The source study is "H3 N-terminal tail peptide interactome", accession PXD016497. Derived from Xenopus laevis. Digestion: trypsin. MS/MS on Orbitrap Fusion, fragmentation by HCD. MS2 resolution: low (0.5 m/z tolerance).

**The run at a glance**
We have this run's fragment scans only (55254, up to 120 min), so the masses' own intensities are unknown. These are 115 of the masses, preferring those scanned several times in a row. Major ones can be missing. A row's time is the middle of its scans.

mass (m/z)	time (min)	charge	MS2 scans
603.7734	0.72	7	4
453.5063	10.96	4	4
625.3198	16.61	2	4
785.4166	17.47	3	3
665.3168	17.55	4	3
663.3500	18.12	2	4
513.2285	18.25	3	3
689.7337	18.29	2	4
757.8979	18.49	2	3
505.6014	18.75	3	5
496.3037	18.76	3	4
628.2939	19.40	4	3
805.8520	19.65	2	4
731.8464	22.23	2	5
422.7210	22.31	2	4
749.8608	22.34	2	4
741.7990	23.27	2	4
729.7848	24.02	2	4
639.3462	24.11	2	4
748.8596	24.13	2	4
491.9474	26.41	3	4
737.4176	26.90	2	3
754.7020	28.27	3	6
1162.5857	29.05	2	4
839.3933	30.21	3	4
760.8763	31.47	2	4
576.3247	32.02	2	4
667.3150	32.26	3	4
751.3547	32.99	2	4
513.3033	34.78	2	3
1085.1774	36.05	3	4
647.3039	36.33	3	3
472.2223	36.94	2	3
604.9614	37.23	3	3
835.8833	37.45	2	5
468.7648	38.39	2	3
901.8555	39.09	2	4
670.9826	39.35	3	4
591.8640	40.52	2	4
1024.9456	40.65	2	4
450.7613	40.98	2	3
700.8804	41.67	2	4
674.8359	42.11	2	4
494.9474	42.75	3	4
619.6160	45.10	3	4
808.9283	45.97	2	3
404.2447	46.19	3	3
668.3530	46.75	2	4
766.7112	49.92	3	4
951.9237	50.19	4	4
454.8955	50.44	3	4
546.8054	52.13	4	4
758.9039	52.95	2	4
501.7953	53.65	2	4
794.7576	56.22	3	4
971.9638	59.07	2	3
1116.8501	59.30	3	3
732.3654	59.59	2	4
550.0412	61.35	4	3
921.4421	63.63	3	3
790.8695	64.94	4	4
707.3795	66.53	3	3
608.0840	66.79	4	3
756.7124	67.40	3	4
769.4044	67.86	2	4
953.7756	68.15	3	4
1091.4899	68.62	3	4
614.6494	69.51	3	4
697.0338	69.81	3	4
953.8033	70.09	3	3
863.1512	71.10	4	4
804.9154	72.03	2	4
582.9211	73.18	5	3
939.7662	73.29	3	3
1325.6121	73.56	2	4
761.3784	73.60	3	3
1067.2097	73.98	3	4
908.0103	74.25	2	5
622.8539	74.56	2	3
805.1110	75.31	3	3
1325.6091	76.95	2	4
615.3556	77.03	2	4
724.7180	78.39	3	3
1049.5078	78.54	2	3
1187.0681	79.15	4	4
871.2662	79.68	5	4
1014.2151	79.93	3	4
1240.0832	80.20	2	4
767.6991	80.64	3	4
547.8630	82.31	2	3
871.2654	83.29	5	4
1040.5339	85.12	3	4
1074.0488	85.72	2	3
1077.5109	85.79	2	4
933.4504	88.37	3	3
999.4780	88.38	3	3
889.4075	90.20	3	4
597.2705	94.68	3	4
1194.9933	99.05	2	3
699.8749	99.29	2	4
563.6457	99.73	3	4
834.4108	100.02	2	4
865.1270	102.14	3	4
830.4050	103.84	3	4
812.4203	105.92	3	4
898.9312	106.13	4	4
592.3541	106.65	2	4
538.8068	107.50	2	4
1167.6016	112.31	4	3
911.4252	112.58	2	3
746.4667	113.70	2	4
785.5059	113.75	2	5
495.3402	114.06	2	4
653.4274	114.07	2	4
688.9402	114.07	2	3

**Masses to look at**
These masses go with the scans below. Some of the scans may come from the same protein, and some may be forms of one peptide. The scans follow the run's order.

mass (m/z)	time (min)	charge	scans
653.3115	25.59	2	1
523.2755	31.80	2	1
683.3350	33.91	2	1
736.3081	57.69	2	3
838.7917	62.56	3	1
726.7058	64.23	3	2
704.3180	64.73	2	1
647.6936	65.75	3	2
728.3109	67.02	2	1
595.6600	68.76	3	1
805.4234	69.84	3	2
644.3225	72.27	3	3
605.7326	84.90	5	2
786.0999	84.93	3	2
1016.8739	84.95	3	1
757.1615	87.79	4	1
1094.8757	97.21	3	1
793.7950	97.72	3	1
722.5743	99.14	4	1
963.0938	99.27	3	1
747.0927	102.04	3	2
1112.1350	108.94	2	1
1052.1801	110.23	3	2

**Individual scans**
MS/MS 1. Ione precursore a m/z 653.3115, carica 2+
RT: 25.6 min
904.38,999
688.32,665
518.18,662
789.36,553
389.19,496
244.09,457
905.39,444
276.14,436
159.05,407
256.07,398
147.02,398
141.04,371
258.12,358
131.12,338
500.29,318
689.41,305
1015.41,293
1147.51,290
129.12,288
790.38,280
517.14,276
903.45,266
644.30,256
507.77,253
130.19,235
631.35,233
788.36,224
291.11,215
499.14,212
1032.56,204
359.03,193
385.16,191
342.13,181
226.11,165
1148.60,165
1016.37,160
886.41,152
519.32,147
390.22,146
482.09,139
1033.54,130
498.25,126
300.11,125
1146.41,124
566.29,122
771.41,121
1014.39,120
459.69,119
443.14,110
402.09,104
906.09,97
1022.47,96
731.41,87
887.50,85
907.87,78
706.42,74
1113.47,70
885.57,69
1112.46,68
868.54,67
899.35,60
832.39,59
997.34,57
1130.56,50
Best match: GTDQDTGIQ(deam)LEK - 98%
From: Pyruvate carboxylase (LOC108715122, A0A1L8GCZ4)
Ions assigned: 904.38: y8, 688.32: y6, 518.18: y4, 789.36: y7, 389.19: y3, 905.39: y8 isotope, 276.14: y2, 159.05: b2, 256.07: b3-H2O, 147.02: y1, 141.04: b2-H2O, 258.12: y2-H2O, 131.12: a2, 689.41: y6 isotope, 1015.41: y9-NH3, 1147.51: y10, 129.12: y1-H2O, 790.38: y7 isotope, 517.14: b5, 644.30: precursor-H2O++, 631.35: y5, 788.36: b8, 499.14: b5-H2O, 1032.56: y9, 385.16: b4-NH3, 1148.60: y10 isotope, 1016.37: y9-NH3 isotope, 886.41: y8-H2O, 519.32: y4 isotope, 390.22: y3 isotope, 1033.54: y9 isotope, 771.41: y7-H2O, 402.09: b4, 887.50: y8-H2O isotope, 899.35: b9-H2O, 1130.56: y10-NH3

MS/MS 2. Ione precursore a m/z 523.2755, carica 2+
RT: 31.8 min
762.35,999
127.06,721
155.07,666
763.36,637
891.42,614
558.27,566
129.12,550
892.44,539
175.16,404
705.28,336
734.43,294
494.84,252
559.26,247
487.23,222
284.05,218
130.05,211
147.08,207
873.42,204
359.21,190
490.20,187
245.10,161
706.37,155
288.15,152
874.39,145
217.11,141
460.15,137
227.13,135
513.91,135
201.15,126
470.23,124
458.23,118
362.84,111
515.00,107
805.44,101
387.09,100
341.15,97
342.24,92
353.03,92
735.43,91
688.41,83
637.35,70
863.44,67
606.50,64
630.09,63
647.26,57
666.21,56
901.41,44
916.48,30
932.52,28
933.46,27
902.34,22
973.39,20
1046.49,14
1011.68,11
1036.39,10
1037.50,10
Best match: GPEGFAQAIR - 99%
From: Pyruvate carboxylase (LOC108715122, A0A1L8GCZ4)
Ions assigned: 762.35: y7, 127.06: a2, 155.07: b2, 763.36: y7 isotope, 891.42: y8, 558.27: y5, 175.16: y1, 705.28: y6, 494.84: y9++, 487.23: y4, 284.05: b3, 873.42: y8-H2O, 359.21: y3, 706.37: y6 isotope, 288.15: y2, 460.15: a5, 470.23: y4-NH3 or b5-H2O, 341.15: b4 or y3-H2O, 688.41: y6-NH3

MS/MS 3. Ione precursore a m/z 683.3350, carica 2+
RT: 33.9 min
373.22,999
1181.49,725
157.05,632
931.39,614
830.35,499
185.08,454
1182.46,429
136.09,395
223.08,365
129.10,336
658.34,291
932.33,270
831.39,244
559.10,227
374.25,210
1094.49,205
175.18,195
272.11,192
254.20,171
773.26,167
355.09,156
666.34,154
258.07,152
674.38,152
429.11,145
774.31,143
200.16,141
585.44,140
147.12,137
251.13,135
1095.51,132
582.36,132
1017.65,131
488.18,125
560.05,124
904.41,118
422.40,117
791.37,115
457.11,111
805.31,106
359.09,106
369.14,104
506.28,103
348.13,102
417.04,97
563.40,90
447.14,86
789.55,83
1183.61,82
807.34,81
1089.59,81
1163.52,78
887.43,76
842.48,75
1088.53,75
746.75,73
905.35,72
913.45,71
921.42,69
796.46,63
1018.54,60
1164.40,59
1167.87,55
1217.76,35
Best match: AISYTGDVADPTR - 99%
From: Pyruvate carboxylase (LOC108715122, A0A1L8GCZ4)
Ions assigned: 373.22: y3, 1181.49: y11, 157.05: a2, 931.39: y9, 830.35: y8, 185.08: b2, 1182.46: y11 isotope, 136.09: immonium Y, 658.34: y6, 932.33: y9 isotope, 831.39: y8 isotope, 559.10: y5, 374.25: y3 isotope, 1094.49: y10, 175.18: y1, 272.11: b3, 254.20: b3-H2O, 773.26: y7, 258.07: y2-H2O, 674.38: precursor-H2O++, 1095.51: y10 isotope, 582.36: y11-H2O++, 488.18: y4, 807.34: b8, 913.45: y9-H2O

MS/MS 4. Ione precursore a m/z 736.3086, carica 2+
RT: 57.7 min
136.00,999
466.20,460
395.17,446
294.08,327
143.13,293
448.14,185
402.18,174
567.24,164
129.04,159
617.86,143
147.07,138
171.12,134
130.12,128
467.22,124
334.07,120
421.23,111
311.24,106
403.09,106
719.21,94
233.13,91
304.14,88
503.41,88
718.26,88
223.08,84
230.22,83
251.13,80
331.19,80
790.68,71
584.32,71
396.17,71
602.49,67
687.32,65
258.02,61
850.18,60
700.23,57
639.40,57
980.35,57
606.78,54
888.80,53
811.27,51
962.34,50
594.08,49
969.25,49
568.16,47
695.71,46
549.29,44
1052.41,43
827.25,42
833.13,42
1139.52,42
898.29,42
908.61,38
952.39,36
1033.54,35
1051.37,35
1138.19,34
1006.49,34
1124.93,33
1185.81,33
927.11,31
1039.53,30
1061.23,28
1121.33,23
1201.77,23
Best match: GLYSAFDC(triox)TATM(ox)K - 90%
From: Pyruvate carboxylase (LOC108715122, A0A1L8GCZ4)
Ions assigned: 136.00: immonium Y, 466.20: y4, 395.17: y3, 294.08: y2, 143.13: a2, 448.14: y4-H2O, 567.24: y5, 129.04: y1-H2O, 147.07: y1, 171.12: b2, 467.22: y4 isotope, 334.07: b3, 421.23: b4, 718.26: y6, 396.17: y3 isotope, 700.23: y6-H2O, 639.40: b6, 980.35: y8, 962.34: y8-H2O, 568.16: y5 isotope, 549.29: y5-H2O, 1051.37: y9, 1006.49: b9, 1121.33: y10-NH3

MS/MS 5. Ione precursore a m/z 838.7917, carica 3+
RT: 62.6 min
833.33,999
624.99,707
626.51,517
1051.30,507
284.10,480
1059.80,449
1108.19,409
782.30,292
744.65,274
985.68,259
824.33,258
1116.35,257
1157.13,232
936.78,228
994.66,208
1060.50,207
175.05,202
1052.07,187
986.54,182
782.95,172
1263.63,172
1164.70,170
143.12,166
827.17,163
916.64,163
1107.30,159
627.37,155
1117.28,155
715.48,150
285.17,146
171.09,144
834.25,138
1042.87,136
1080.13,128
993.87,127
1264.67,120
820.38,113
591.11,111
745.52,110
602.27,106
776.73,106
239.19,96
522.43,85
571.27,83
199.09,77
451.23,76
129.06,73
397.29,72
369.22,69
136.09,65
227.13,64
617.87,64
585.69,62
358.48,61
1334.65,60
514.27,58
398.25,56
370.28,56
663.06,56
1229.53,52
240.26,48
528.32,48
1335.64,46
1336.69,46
Best match: GLLLMDTTFRDAHQSLLATRVR - 99%
From: Pyruvate carboxylase (LOC108715122, A0A1L8GCZ4)
Ions assigned: 624.99: y16+++, 626.51: y11++, 284.10: b3, 1059.80: y18++, 782.30: y20+++, 744.65: y19+++ or b7, 1116.35: y19++, 936.78: y16++, 175.05: y1, 1263.63: b11, 143.12: a2, 1107.30: y19-H2O++, 715.48: y6, 171.09: b2, 1042.87: b19++, 993.87: y17++, 1264.67: b11 isotope, 591.11: y10++ or y15+++, 602.27: y5, 522.43: y9++, 199.09: b4++, 397.29: b4, 369.22: a4, 358.48: y6++, 1334.65: b12, 514.27: y4-NH3, 663.06: y17+++, 1229.53: y21++, 528.32: b5, 1335.64: b12 isotope

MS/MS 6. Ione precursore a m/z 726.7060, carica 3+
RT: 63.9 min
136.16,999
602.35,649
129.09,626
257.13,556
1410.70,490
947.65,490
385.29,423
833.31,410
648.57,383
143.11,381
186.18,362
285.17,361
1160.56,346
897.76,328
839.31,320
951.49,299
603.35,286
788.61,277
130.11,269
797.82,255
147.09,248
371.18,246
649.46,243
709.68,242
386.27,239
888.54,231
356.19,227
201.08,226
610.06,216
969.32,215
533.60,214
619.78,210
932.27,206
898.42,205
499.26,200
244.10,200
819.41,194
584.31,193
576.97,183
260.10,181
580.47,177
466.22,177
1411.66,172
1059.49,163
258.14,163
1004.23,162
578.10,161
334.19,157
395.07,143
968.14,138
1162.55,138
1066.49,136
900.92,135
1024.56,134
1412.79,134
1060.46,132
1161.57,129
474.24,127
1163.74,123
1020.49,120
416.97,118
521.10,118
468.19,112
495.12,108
Best match: AGGVVEAAISYTGDVADPTRTK - 99%
From: Pyruvate carboxylase (LOC108715122, A0A1L8GCZ4)
Ions assigned: 136.16: immonium Y, 602.35: y5, 129.09: b2, 257.13: a4 or b6++, 1410.70: y13, 947.65: y18++, 833.31: y16++, 143.11: b4++, 186.18: b3, 285.17: b4, 1160.56: y11, 897.76: y17++, 603.35: y5 isotope, 797.82: y15++, 147.09: y1, 356.19: a5, 584.31: b7, 1411.66: y13 isotope, 1059.49: y10, 1060.46: y10 isotope, 1161.57: y11 isotope

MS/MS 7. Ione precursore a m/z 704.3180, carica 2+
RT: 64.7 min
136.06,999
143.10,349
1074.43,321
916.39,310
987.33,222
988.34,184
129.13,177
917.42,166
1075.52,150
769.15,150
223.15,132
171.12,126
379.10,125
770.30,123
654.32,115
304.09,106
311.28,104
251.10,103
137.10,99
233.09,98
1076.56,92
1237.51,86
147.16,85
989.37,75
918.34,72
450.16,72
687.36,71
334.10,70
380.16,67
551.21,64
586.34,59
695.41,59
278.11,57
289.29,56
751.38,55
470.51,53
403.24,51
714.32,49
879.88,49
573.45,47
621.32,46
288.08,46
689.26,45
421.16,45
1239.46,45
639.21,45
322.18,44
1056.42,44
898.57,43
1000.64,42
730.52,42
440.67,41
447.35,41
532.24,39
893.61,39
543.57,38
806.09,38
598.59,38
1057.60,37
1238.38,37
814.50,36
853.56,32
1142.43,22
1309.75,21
Against scan 4, the neutral mass is about 63.98 Da lighter. Recurring here: that scan's b2, b3, b4, b6 and y1. Shifted by that mass: that scan's y6 to 654.32, y8 to 916.39, y9 to 987.33.
Best match: GLYSAFDCTATMK - 99%
From: Pyruvate carboxylase (LOC108715122, A0A1L8GCZ4)
Ions assigned: 136.06: immonium Y, 143.10: a2, 1074.43: y10, 916.39: y8, 987.33: y9, 129.13: y1-H2O, 917.42: y8 isotope, 1075.52: y10 isotope, 769.15: y7, 171.12: b2, 379.10: y3, 654.32: y6, 1237.51: y11, 147.16: y1, 450.16: y4, 334.10: b3, 551.21: y5, 695.41: precursor-H2O++, 278.11: y2, 751.38: y7-H2O, 403.24: b4-H2O, 621.32: b6-H2O, 421.16: b4, 639.21: b6, 1056.42: y10-H2O, 1057.60: y10-H2O isotope, 1238.38: y11 isotope

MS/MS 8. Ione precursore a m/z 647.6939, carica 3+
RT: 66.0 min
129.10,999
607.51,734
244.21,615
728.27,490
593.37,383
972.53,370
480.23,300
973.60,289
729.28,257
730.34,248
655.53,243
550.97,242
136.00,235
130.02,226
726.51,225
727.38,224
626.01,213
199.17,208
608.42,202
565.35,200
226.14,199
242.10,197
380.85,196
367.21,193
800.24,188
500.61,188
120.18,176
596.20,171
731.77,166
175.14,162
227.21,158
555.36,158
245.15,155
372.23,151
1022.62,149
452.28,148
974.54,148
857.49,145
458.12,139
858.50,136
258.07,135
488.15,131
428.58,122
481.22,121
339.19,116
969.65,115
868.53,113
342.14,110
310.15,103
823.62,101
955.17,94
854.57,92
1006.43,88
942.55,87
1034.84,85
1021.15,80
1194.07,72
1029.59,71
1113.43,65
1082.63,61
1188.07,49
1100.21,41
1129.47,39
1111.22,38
Best match: AGTHILC(diox)IKDMAGLLKPK - 90%
From: Pyruvate carboxylase (LOC108715122, A0A1L8GCZ4)
Ions assigned: 129.10: b2, 607.51: y11++, 244.21: y2, 728.27: b7, 593.37: b6, 972.53: y9, 480.23: b5, 973.60: y9 isotope, 729.28: b7 isotope, 655.53: y6, 550.97: y10++, 726.51: y7, 226.14: y2-H2O, 367.21: b4, 731.77: y13++, 372.23: y3, 452.28: a5, 857.49: y8, 488.15: y13+++, 481.22: b5 isotope, 339.19: a4, 969.65: b9, 1082.63: y10-H2O

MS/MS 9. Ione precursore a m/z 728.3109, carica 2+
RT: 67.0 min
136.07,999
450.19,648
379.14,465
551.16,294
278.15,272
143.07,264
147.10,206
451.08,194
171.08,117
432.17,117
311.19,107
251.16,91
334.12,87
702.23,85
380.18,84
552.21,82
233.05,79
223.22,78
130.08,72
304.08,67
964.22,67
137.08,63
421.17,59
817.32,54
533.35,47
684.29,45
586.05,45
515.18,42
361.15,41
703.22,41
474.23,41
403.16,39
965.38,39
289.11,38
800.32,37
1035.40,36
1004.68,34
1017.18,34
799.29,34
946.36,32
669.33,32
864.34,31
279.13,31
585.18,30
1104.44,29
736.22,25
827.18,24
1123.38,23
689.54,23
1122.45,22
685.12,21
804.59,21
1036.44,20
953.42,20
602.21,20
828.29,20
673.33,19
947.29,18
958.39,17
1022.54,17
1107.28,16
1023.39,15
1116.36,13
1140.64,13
Against scan 4, this peptide measures about 16.00 Da lighter. Recurring here: that scan's b2, b3, b4 and y1. Moved by the same mass: scan 4's y2 to 278.15, y3 to 379.14, y4 to 450.19, y5 to 551.16, y6 to 702.23.
Best match: GLYSAFDC(triox)TATMK - 90%
From: Pyruvate carboxylase (LOC108715122, A0A1L8GCZ4)
Ions assigned: 136.07: immonium Y, 450.19: y4, 379.14: y3, 551.16: y5, 278.15: y2, 143.07: a2, 147.10: y1, 451.08: y4 isotope, 171.08: b2, 432.17: y4-H2O, 334.12: b3, 702.23: y6, 380.18: y3 isotope, 552.21: y5 isotope, 130.08: y1-NH3, 421.17: b4, 817.32: y7, 684.29: y6-H2O, 361.15: y3-H2O, 703.22: y6 isotope, 474.23: b5-H2O, 403.16: b4-H2O, 800.32: y7-NH3, 1035.40: y9, 799.29: y7-H2O, 946.36: y8-H2O, 1104.44: y10-H2O, 736.22: b7-H2O, 1122.45: y10, 1036.44: y9 isotope

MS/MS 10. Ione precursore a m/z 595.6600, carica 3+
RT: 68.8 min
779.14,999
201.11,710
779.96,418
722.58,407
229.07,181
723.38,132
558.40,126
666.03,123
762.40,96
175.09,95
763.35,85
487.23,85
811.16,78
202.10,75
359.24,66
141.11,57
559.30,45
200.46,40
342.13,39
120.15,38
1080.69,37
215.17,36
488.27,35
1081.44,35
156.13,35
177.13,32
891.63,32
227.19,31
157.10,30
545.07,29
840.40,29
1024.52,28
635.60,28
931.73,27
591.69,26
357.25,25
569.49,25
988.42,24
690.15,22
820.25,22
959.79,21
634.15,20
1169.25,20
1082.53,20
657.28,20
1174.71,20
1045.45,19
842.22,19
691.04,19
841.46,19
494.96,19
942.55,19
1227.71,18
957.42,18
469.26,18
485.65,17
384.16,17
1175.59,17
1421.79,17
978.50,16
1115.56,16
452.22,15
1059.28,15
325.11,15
Against scan 2, the neutral mass is about 739.42 Da heavier. Recurring here: that scan's y1, y3, y4, y5 and y7.
Best match: DILLREGPEGFAQAIR - 99%
From: Pyruvate carboxylase (LOC108715122, A0A1L8GCZ4)
Ions assigned: 779.14: y14++, 201.11: a2, 722.58: y13++, 229.07: b2, 558.40: y5, 666.03: y12++, 762.40: y7, 175.09: y1, 487.23: y4, 359.24: y3, 559.30: y5 isotope, 342.13: b3, 120.15: immonium F, 1080.69: b10, 488.27: y4 isotope, 988.42: y9, 1227.71: b11

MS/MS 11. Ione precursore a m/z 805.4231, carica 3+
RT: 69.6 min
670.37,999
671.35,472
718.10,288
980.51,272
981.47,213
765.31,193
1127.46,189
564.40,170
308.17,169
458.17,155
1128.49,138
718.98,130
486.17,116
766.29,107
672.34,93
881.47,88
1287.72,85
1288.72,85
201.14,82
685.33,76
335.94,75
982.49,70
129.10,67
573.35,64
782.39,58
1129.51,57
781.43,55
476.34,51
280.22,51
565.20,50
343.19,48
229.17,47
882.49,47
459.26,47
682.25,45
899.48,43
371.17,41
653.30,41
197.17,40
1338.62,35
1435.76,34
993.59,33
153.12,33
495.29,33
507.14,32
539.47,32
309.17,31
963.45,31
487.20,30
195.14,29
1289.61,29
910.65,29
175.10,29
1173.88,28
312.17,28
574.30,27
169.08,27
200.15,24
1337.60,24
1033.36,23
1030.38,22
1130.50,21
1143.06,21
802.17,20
Best match: AKPSSVDPVVPPIPMNDPPPGFR - 99%
From: Pyruvate carboxylase (LOC108715122, A0A1L8GCZ4)
Ions assigned: 670.37: y6, 671.35: y6 isotope, 718.10: y13++, 980.51: b10, 981.47: b10 isotope, 765.31: b8-NH3, 1127.46: y10, 564.40: y10++, 458.17: y4-H2O, 1128.49: y10 isotope, 766.29: b8-NH3 isotope, 881.47: b9, 1287.72: b13, 1288.72: b13 isotope, 685.33: b7, 573.35: y5, 782.39: b8, 476.34: y4, 280.22: b3-NH3, 343.19: b7++, 899.48: y8, 653.30: y6-NH3, 539.47: b11++, 175.10: y1, 574.30: y5 isotope, 200.15: b2, 1337.60: y12, 1030.38: y9

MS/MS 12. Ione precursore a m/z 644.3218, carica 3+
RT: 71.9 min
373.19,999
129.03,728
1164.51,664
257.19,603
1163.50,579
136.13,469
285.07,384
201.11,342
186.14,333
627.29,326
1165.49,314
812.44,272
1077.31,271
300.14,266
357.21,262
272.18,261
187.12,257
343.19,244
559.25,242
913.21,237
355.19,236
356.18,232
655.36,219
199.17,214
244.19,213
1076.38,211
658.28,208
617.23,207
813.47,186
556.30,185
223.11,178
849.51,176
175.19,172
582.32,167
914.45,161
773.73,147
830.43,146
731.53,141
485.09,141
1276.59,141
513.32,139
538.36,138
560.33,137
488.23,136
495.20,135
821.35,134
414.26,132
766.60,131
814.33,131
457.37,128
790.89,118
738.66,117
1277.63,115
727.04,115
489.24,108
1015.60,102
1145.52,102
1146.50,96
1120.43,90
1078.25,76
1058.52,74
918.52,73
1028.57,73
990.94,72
Compared with scan 6, this peptide measures about 247.15 Da lighter. Recurring here: that scan's b2, b3 and b4. Shifted by that mass: scan 6's y13 to 1163.50 (y11 here).
Best match: AGGVVEAAISYT(-h2o)GDVADPTR - 75%; AGGVVEAAISYTGD(-h2o)VADPTR - 10%
These differ only in where the modification sits.
From: Pyruvate carboxylase (LOC108715122, A0A1L8GCZ4)
Ions assigned (best match): 373.19: y3, 129.03: b2, 257.19: b6++ or a4, 1163.50: y11, 136.13: immonium Y, 285.07: b4, 186.14: b3, 627.29: a8, 812.44: y8-H2O, 559.25: y5, 355.19: y3-H2O, 655.36: b8, 1076.38: y10, 658.28: y6, 556.30: a7, 175.19: y1, 582.32: y11++, 830.43: y8, 1276.59: y12, 513.32: b6, 488.23: y4, 495.20: b6-H2O, 457.37: y9++, 1277.63: y12 isotope, 1145.52: y11-H2O, 1058.52: y10-H2O

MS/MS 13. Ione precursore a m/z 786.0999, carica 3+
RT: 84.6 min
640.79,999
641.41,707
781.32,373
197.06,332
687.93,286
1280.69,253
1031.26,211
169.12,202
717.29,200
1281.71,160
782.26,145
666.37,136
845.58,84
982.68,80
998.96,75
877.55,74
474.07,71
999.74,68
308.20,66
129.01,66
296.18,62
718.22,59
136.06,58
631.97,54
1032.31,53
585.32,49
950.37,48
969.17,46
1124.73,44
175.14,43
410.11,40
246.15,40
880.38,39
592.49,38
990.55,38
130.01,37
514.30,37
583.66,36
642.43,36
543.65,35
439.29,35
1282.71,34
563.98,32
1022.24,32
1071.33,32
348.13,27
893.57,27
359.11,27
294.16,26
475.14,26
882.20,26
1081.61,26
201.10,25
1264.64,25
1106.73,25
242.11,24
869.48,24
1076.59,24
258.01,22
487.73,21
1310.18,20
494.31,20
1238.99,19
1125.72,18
Best match: PVVPPIPM(ox)NDPPPGFRDILLR - 99%
From: Pyruvate carboxylase (LOC108715122, A0A1L8GCZ4)
Ions assigned: 640.79: y11++, 197.06: b2, 687.93: y18+++, 1280.69: y11, 1031.26: y18++, 169.12: a2, 1281.71: y11 isotope, 982.68: y17++, 877.55: y15++, 296.18: b3, 175.14: y1, 592.49: y10++, 514.30: y4, 1076.59: b10

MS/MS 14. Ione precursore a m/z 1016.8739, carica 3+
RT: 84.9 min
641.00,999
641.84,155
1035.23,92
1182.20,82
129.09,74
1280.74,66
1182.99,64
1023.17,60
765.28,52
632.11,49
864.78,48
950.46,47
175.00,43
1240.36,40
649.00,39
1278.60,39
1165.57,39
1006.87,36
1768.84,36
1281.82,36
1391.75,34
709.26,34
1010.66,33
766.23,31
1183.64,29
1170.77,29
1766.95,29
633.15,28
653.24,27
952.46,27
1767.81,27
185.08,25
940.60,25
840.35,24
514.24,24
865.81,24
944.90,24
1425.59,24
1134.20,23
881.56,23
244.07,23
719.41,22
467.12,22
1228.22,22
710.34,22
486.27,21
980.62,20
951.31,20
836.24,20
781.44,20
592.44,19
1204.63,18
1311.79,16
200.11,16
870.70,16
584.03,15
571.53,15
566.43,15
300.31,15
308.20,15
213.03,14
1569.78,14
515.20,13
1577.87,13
Best match: AKPSSVDPVVPPIPMNDPPPGFRDILLR, carrying an aluminium ion in place of three protons (+23.958 Da) at an undetermined site - 40%
From: Pyruvate carboxylase (LOC108715122, A0A1L8GCZ4), if the peptide is right
Ions assigned: 641.00: y11++, 1035.23: y18++, 1182.20: y21++, 1280.74: y11, 765.28: b8-NH3, 175.00: y1, 1240.36: y22++, 1165.57: y10-H2O, 1768.84: b17, 1281.82: y11 isotope, 766.23: b8-NH3 isotope, 1183.64: y10, 514.24: y4, 1134.20: y20++, 980.62: b10, 200.11: b2

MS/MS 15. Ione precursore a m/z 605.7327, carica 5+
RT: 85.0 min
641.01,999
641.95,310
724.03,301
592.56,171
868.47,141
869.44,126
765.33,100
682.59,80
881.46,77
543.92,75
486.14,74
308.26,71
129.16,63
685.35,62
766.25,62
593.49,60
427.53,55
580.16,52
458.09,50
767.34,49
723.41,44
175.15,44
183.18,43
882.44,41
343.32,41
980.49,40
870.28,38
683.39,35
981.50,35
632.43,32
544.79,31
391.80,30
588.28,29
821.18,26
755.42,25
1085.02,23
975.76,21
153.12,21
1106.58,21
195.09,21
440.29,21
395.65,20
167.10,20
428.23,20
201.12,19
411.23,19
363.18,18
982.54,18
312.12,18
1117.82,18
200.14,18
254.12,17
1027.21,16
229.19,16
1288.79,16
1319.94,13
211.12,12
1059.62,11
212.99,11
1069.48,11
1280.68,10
Compared with scan 11, this peptide measures about 610.38 Da heavier. Recurring here: scan 11's b7, b7++, b9, b10 and y1.
Best match: AKPSSVDPVVPPIPMNDPPPGFRDILLR - 99%
From: Pyruvate carboxylase (LOC108715122, A0A1L8GCZ4)
Ions assigned: 641.01: y11++, 592.56: y10++, 765.33: b8-NH3, 682.59: y18+++, 881.46: b9, 543.92: y9++, 685.35: b7, 766.25: b8-NH3 isotope, 580.16: y15+++, 175.15: y1, 183.18: b2-NH3, 882.44: b9 isotope, 343.32: b7++, 980.49: b10, 391.80: b8++, 821.18: y14++, 755.42: y13++

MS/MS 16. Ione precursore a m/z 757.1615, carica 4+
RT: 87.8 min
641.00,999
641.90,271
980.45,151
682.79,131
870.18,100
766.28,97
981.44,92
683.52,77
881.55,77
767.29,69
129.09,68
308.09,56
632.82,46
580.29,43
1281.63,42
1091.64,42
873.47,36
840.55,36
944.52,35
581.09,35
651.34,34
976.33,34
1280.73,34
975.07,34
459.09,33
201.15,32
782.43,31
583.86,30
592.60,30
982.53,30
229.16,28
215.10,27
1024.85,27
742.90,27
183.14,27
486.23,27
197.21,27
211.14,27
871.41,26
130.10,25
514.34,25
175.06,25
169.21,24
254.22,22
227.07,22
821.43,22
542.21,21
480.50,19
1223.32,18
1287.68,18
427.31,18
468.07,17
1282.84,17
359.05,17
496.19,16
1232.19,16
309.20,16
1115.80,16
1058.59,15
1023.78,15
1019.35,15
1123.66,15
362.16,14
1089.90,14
Relative to scan 15, this peptide measures about 0.99 Da heavier. Shared peaks include that scan's b9, b10, y1, y11++, y14++ and y18+++.
Best match: AKPSSVDPVVPPIPMN(deam)DPPPGFRDILLR - 50%; AKPSSVDPVVPPIPMNDPPPGFR(cit)DILLR - 30%
These differ only in where the modification sits.
From: Pyruvate carboxylase (LOC108715122, A0A1L8GCZ4), if the peptide is right
Ions assigned (best match): 641.00: y11++, 980.45: b10, 682.79: y18+++, 870.18: y15++, 981.44: b10 isotope, 881.55: b9, 873.47: b17++, 1280.73: y11, 975.07: y17++, 201.15: y3++, 782.43: b8, 183.14: b2-NH3, 514.34: y4, 175.06: y1, 821.43: y14++, 1287.68: b13

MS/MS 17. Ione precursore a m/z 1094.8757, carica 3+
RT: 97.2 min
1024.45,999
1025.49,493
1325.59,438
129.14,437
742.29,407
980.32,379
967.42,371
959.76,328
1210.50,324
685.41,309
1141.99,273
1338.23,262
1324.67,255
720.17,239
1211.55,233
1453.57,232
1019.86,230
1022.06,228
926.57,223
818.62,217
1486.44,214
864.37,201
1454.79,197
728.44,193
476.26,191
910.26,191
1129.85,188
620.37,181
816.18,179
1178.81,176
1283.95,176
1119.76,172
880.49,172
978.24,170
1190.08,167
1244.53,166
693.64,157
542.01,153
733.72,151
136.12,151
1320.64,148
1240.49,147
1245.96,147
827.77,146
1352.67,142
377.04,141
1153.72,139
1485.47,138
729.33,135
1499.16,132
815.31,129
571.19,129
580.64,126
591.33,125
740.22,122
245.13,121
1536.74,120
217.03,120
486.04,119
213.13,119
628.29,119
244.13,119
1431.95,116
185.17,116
Best match: KIAPFVSHNFNNLFSLENWGGATFDVAMR - 99%
From: Pyruvate carboxylase (LOC108715122, A0A1L8GCZ4)
Ions assigned: 1024.45: y10, 1025.49: y10 isotope, 742.29: b13++, 980.32: b17++, 967.42: y9, 1210.50: y11, 685.41: b12++, 1324.67: y12, 1211.55: y11 isotope, 1453.57: y13, 476.26: y4, 880.49: b8, 827.77: y15++, 1352.67: b12-NH3, 377.04: y3, 815.31: b14++, 571.19: b10++, 591.33: y5, 628.29: b11++ or a6

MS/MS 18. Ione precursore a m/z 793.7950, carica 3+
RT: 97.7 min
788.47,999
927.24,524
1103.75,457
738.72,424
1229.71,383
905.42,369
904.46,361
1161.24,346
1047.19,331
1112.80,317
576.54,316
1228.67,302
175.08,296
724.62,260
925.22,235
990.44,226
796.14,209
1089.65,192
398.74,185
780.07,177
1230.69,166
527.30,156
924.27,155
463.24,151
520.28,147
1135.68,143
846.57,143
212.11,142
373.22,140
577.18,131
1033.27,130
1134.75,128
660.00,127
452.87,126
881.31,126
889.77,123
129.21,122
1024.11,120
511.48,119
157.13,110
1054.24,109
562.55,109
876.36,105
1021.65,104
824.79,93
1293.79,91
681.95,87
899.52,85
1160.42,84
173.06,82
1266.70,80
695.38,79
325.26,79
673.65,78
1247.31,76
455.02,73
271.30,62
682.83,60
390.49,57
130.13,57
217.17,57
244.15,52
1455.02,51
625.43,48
Best match: RLQELRELIPNIPFQMLLR - 99%
From: Pyruvate carboxylase (LOC108715122, A0A1L8GCZ4)
Ions assigned: 927.24: y15++, 738.72: b12++, 904.46: y7, 576.54: b9++, 1228.67: y10, 175.08: y1, 990.44: b16++, 398.74: b6++, 527.30: b4, 463.24: b7++, 520.28: b8++, 452.87: y7++, 157.13: y1-H2O, 681.95: b11++, 455.02: b11+++, 1455.02: y12

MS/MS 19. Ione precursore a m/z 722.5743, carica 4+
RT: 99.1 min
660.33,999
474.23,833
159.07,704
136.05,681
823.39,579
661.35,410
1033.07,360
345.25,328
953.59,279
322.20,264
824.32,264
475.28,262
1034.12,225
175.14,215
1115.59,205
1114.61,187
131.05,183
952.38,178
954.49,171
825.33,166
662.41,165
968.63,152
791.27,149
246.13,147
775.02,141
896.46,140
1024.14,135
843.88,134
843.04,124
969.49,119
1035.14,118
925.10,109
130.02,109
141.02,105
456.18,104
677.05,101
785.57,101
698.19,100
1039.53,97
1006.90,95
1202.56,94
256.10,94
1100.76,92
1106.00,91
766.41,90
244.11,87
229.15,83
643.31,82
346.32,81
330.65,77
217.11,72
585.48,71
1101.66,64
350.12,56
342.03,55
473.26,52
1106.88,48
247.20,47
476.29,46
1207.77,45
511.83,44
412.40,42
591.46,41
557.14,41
Best match: GTDQDTGIQLEKVFDYSEYWEVAR, carrying a calcium ion in place of two protons (+37.947 Da) at an undetermined site - 90%
From: Pyruvate carboxylase (LOC108715122, A0A1L8GCZ4)
Ions assigned: 660.33: y5, 474.23: y4, 136.05: immonium Y, 823.39: y6, 661.35: y5 isotope, 1033.07: b18++, 345.25: y3, 824.32: y6 isotope, 475.28: y4 isotope, 175.14: y1, 1114.61: b19++, 131.05: a2, 952.38: y7, 968.63: b17++, 791.27: y19+++, 246.13: y2, 1024.14: b18-H2O++, 925.10: b16++, 141.02: b2-H2O, 456.18: y4-H2O, 1039.53: y8, 1202.56: y9, 256.10: b3-H2O, 229.15: y2-NH3, 643.31: y5-NH3, 330.65: y5++, 1207.77: b20++, 412.40: y6++

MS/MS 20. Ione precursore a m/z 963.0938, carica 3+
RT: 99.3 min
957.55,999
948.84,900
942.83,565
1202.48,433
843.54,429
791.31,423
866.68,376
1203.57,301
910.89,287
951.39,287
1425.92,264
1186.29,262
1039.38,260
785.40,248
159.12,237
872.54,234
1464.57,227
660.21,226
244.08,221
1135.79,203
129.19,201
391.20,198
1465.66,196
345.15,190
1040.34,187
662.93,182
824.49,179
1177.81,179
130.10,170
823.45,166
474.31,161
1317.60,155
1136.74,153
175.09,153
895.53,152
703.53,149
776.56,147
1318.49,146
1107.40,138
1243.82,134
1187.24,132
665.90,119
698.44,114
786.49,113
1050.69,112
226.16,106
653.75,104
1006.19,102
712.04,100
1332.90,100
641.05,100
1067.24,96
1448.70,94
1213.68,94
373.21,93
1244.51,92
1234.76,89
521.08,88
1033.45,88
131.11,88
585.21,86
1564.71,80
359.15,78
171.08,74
Best match: unidentified

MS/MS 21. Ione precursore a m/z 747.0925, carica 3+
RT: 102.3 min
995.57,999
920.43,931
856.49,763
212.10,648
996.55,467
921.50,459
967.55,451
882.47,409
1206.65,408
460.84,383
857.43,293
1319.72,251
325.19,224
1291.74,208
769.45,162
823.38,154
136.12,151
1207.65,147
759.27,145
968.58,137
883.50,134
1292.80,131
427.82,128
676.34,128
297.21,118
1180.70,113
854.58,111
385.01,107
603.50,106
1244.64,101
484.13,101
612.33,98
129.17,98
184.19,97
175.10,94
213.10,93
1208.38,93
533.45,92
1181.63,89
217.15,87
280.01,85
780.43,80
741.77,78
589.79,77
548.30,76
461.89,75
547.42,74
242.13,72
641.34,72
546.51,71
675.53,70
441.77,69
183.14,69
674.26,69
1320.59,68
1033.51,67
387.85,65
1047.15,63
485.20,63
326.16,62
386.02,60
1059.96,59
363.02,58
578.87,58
Best match: LQELRELIPNIPFQM(ox)LLR - 99%
From: Pyruvate carboxylase (LOC108715122, A0A1L8GCZ4)
Ions assigned: 995.57: b8, 920.43: y7, 996.55: b8 isotope, 921.50: y7 isotope, 967.55: b16-H2O++ or a8, 882.47: b7, 1206.65: b10, 460.84: y7++, 1319.72: b11, 769.45: b6, 823.38: y6, 1207.65: b10 isotope, 883.50: b7 isotope, 676.34: y5, 1244.64: y10, 484.13: b4, 612.33: a5, 175.10: y1, 548.30: y4, 242.13: b2, 441.77: b7++, 1320.59: b11 isotope, 1033.51: y8

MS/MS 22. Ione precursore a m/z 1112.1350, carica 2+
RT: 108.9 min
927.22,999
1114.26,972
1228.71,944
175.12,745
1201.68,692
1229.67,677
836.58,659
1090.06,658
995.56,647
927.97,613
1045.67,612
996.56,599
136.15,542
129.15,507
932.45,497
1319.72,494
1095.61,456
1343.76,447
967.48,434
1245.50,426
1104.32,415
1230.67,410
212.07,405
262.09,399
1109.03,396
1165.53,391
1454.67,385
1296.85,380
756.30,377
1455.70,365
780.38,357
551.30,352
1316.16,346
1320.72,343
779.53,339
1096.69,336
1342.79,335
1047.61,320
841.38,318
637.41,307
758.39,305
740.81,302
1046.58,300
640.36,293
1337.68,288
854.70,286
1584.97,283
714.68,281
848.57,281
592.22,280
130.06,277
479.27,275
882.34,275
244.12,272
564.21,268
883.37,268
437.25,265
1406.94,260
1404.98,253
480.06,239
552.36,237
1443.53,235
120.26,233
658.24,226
Compared with scan 21, this peptide measures about 16.00 Da lighter. Recurring here: scan 21's b7, b8, b11 and y1. Shifted by that mass: that scan's y10 to 1228.71.
Best match: LQELRELIPNIPFQMLLR - 90%
From: Pyruvate carboxylase (LOC108715122, A0A1L8GCZ4)
Ions assigned: 927.22: y15++, 1228.71: y10, 175.12: y1, 1229.67: y10 isotope, 995.56: b8, 1319.72: b11, 1454.67: y12, 1455.70: y12 isotope, 1320.72: b11 isotope, 640.36: b5, 882.34: b7, 120.26: immonium F

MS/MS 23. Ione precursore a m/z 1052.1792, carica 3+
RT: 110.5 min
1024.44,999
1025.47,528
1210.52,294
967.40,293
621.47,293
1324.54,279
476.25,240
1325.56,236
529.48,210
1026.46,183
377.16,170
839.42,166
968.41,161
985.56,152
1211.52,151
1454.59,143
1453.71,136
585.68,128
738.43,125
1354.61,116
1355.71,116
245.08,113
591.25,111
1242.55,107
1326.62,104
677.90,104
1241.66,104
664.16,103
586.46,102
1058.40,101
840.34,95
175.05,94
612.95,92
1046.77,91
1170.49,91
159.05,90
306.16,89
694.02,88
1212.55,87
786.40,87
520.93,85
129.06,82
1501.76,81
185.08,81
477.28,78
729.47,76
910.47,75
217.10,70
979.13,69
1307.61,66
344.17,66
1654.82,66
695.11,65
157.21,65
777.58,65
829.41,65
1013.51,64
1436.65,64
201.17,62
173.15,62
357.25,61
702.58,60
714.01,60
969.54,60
Compared with scan 17, the neutral mass is about 128.09 Da lighter. Shared peaks include scan 17's y3, y4, y5, y9, y10, y11, y12 and y13. Moved by the same mass, divided by the ion's charge: scan 17's b12++ to 621.47 (b11++ here), b13++ to 677.90 (b12++ here).
Best match: IAPFVSHNFNNLFSLENWGGATFDVAMR - 99%
From: Pyruvate carboxylase (LOC108715122, A0A1L8GCZ4)
Ions assigned: 1024.44: y10, 1025.47: y10 isotope, 1210.52: y11, 967.40: y9, 621.47: b11++, 1324.54: y12, 476.25: y4, 1325.56: y12 isotope, 377.16: y3, 839.42: y7, 968.41: y9 isotope, 1211.52: y11 isotope, 1454.59: y13 isotope, 1453.71: y13, 738.43: y6, 1354.61: b12, 1355.71: b12 isotope, 591.25: y5, 677.90: b12++, 1241.66: b11, 840.34: y7 isotope, 175.05: y1, 159.05: immonium W, 306.16: y2, 1501.76: b13, 185.08: b2, 477.28: y4 isotope, 910.47: y8, 1307.61: y12-NH3, 1013.51: b9, 1436.65: y13-NH3

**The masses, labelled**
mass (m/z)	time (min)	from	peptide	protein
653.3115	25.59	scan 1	GTDQDTGIQ(deam)LEK	Pyruvate carboxylase (A0A1L8GCZ4)
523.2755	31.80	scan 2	GPEGFAQAIR	Pyruvate carboxylase (A0A1L8GCZ4)
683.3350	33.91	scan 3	AISYTGDVADPTR	Pyruvate carboxylase (A0A1L8GCZ4)
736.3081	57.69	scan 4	GLYSAFDC(triox)TATM(ox)K	Pyruvate carboxylase (A0A1L8GCZ4)
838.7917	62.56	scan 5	GLLLMDTTFRDAHQSLLATRVR	Pyruvate carboxylase (A0A1L8GCZ4)
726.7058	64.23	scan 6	AGGVVEAAISYTGDVADPTRTK	Pyruvate carboxylase (A0A1L8GCZ4)
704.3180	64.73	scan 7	GLYSAFDCTATMK	Pyruvate carboxylase (A0A1L8GCZ4)
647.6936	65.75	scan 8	AGTHILC(diox)IKDMAGLLKPK	Pyruvate carboxylase (A0A1L8GCZ4)
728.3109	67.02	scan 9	GLYSAFDC(triox)TATMK	Pyruvate carboxylase (A0A1L8GCZ4)
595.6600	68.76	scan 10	DILLREGPEGFAQAIR	Pyruvate carboxylase (A0A1L8GCZ4)
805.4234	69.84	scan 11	AKPSSVDPVVPPIPMNDPPPGFR	Pyruvate carboxylase (A0A1L8GCZ4)
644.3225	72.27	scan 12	AGGVVEAAISYT(-h2o)GDVADPTR (site uncertain)	Pyruvate carboxylase (A0A1L8GCZ4)
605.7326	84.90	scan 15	AKPSSVDPVVPPIPMNDPPPGFRDILLR	Pyruvate carboxylase (A0A1L8GCZ4)
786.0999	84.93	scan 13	PVVPPIPM(ox)NDPPPGFRDILLR	Pyruvate carboxylase (A0A1L8GCZ4)
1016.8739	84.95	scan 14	AKPSSVDPVVPPIPMNDPPPGFRDILLR with an aluminium ion in place of three protons (+23.958 Da); the site is not settled (only a guess)	Pyruvate carboxylase (A0A1L8GCZ4), if the peptide is right
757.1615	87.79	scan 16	AKPSSVDPVVPPIPMN(deam)DPPPGFRDILLR (uncertain)	Pyruvate carboxylase (A0A1L8GCZ4), if the peptide is right
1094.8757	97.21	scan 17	KIAPFVSHNFNNLFSLENWGGATFDVAMR	Pyruvate carboxylase (A0A1L8GCZ4)
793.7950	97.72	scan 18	RLQELRELIPNIPFQMLLR	Pyruvate carboxylase (A0A1L8GCZ4)
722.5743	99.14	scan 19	GTDQDTGIQLEKVFDYSEYWEVAR and a calcium ion in place of two protons (+37.947 Da), position not fixed by the fragments	Pyruvate carboxylase (A0A1L8GCZ4)
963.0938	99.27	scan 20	no label	-
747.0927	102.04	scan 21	LQELRELIPNIPFQM(ox)LLR	Pyruvate carboxylase (A0A1L8GCZ4)
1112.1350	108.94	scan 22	LQELRELIPNIPFQMLLR	Pyruvate carboxylase (A0A1L8GCZ4)
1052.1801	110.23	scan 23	IAPFVSHNFNNLFSLENWGGATFDVAMR	Pyruvate carboxylase (A0A1L8GCZ4)

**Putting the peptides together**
- Scans 1, 2, 3, 4, 5, 6, 7, 8, 9, 10, 11, 12, 13, 15, 17, 18, 19, 21, 22 and 23: 17 peptides of Pyruvate carboxylase (LOC108715122, A0A1L8GCZ4). These scans cover residues 520-558, 562-583, 589-617, 626-644, 696-717, 733-750 and 819-855 of its 1177 residues. Scans 14 and 16 may belong here too.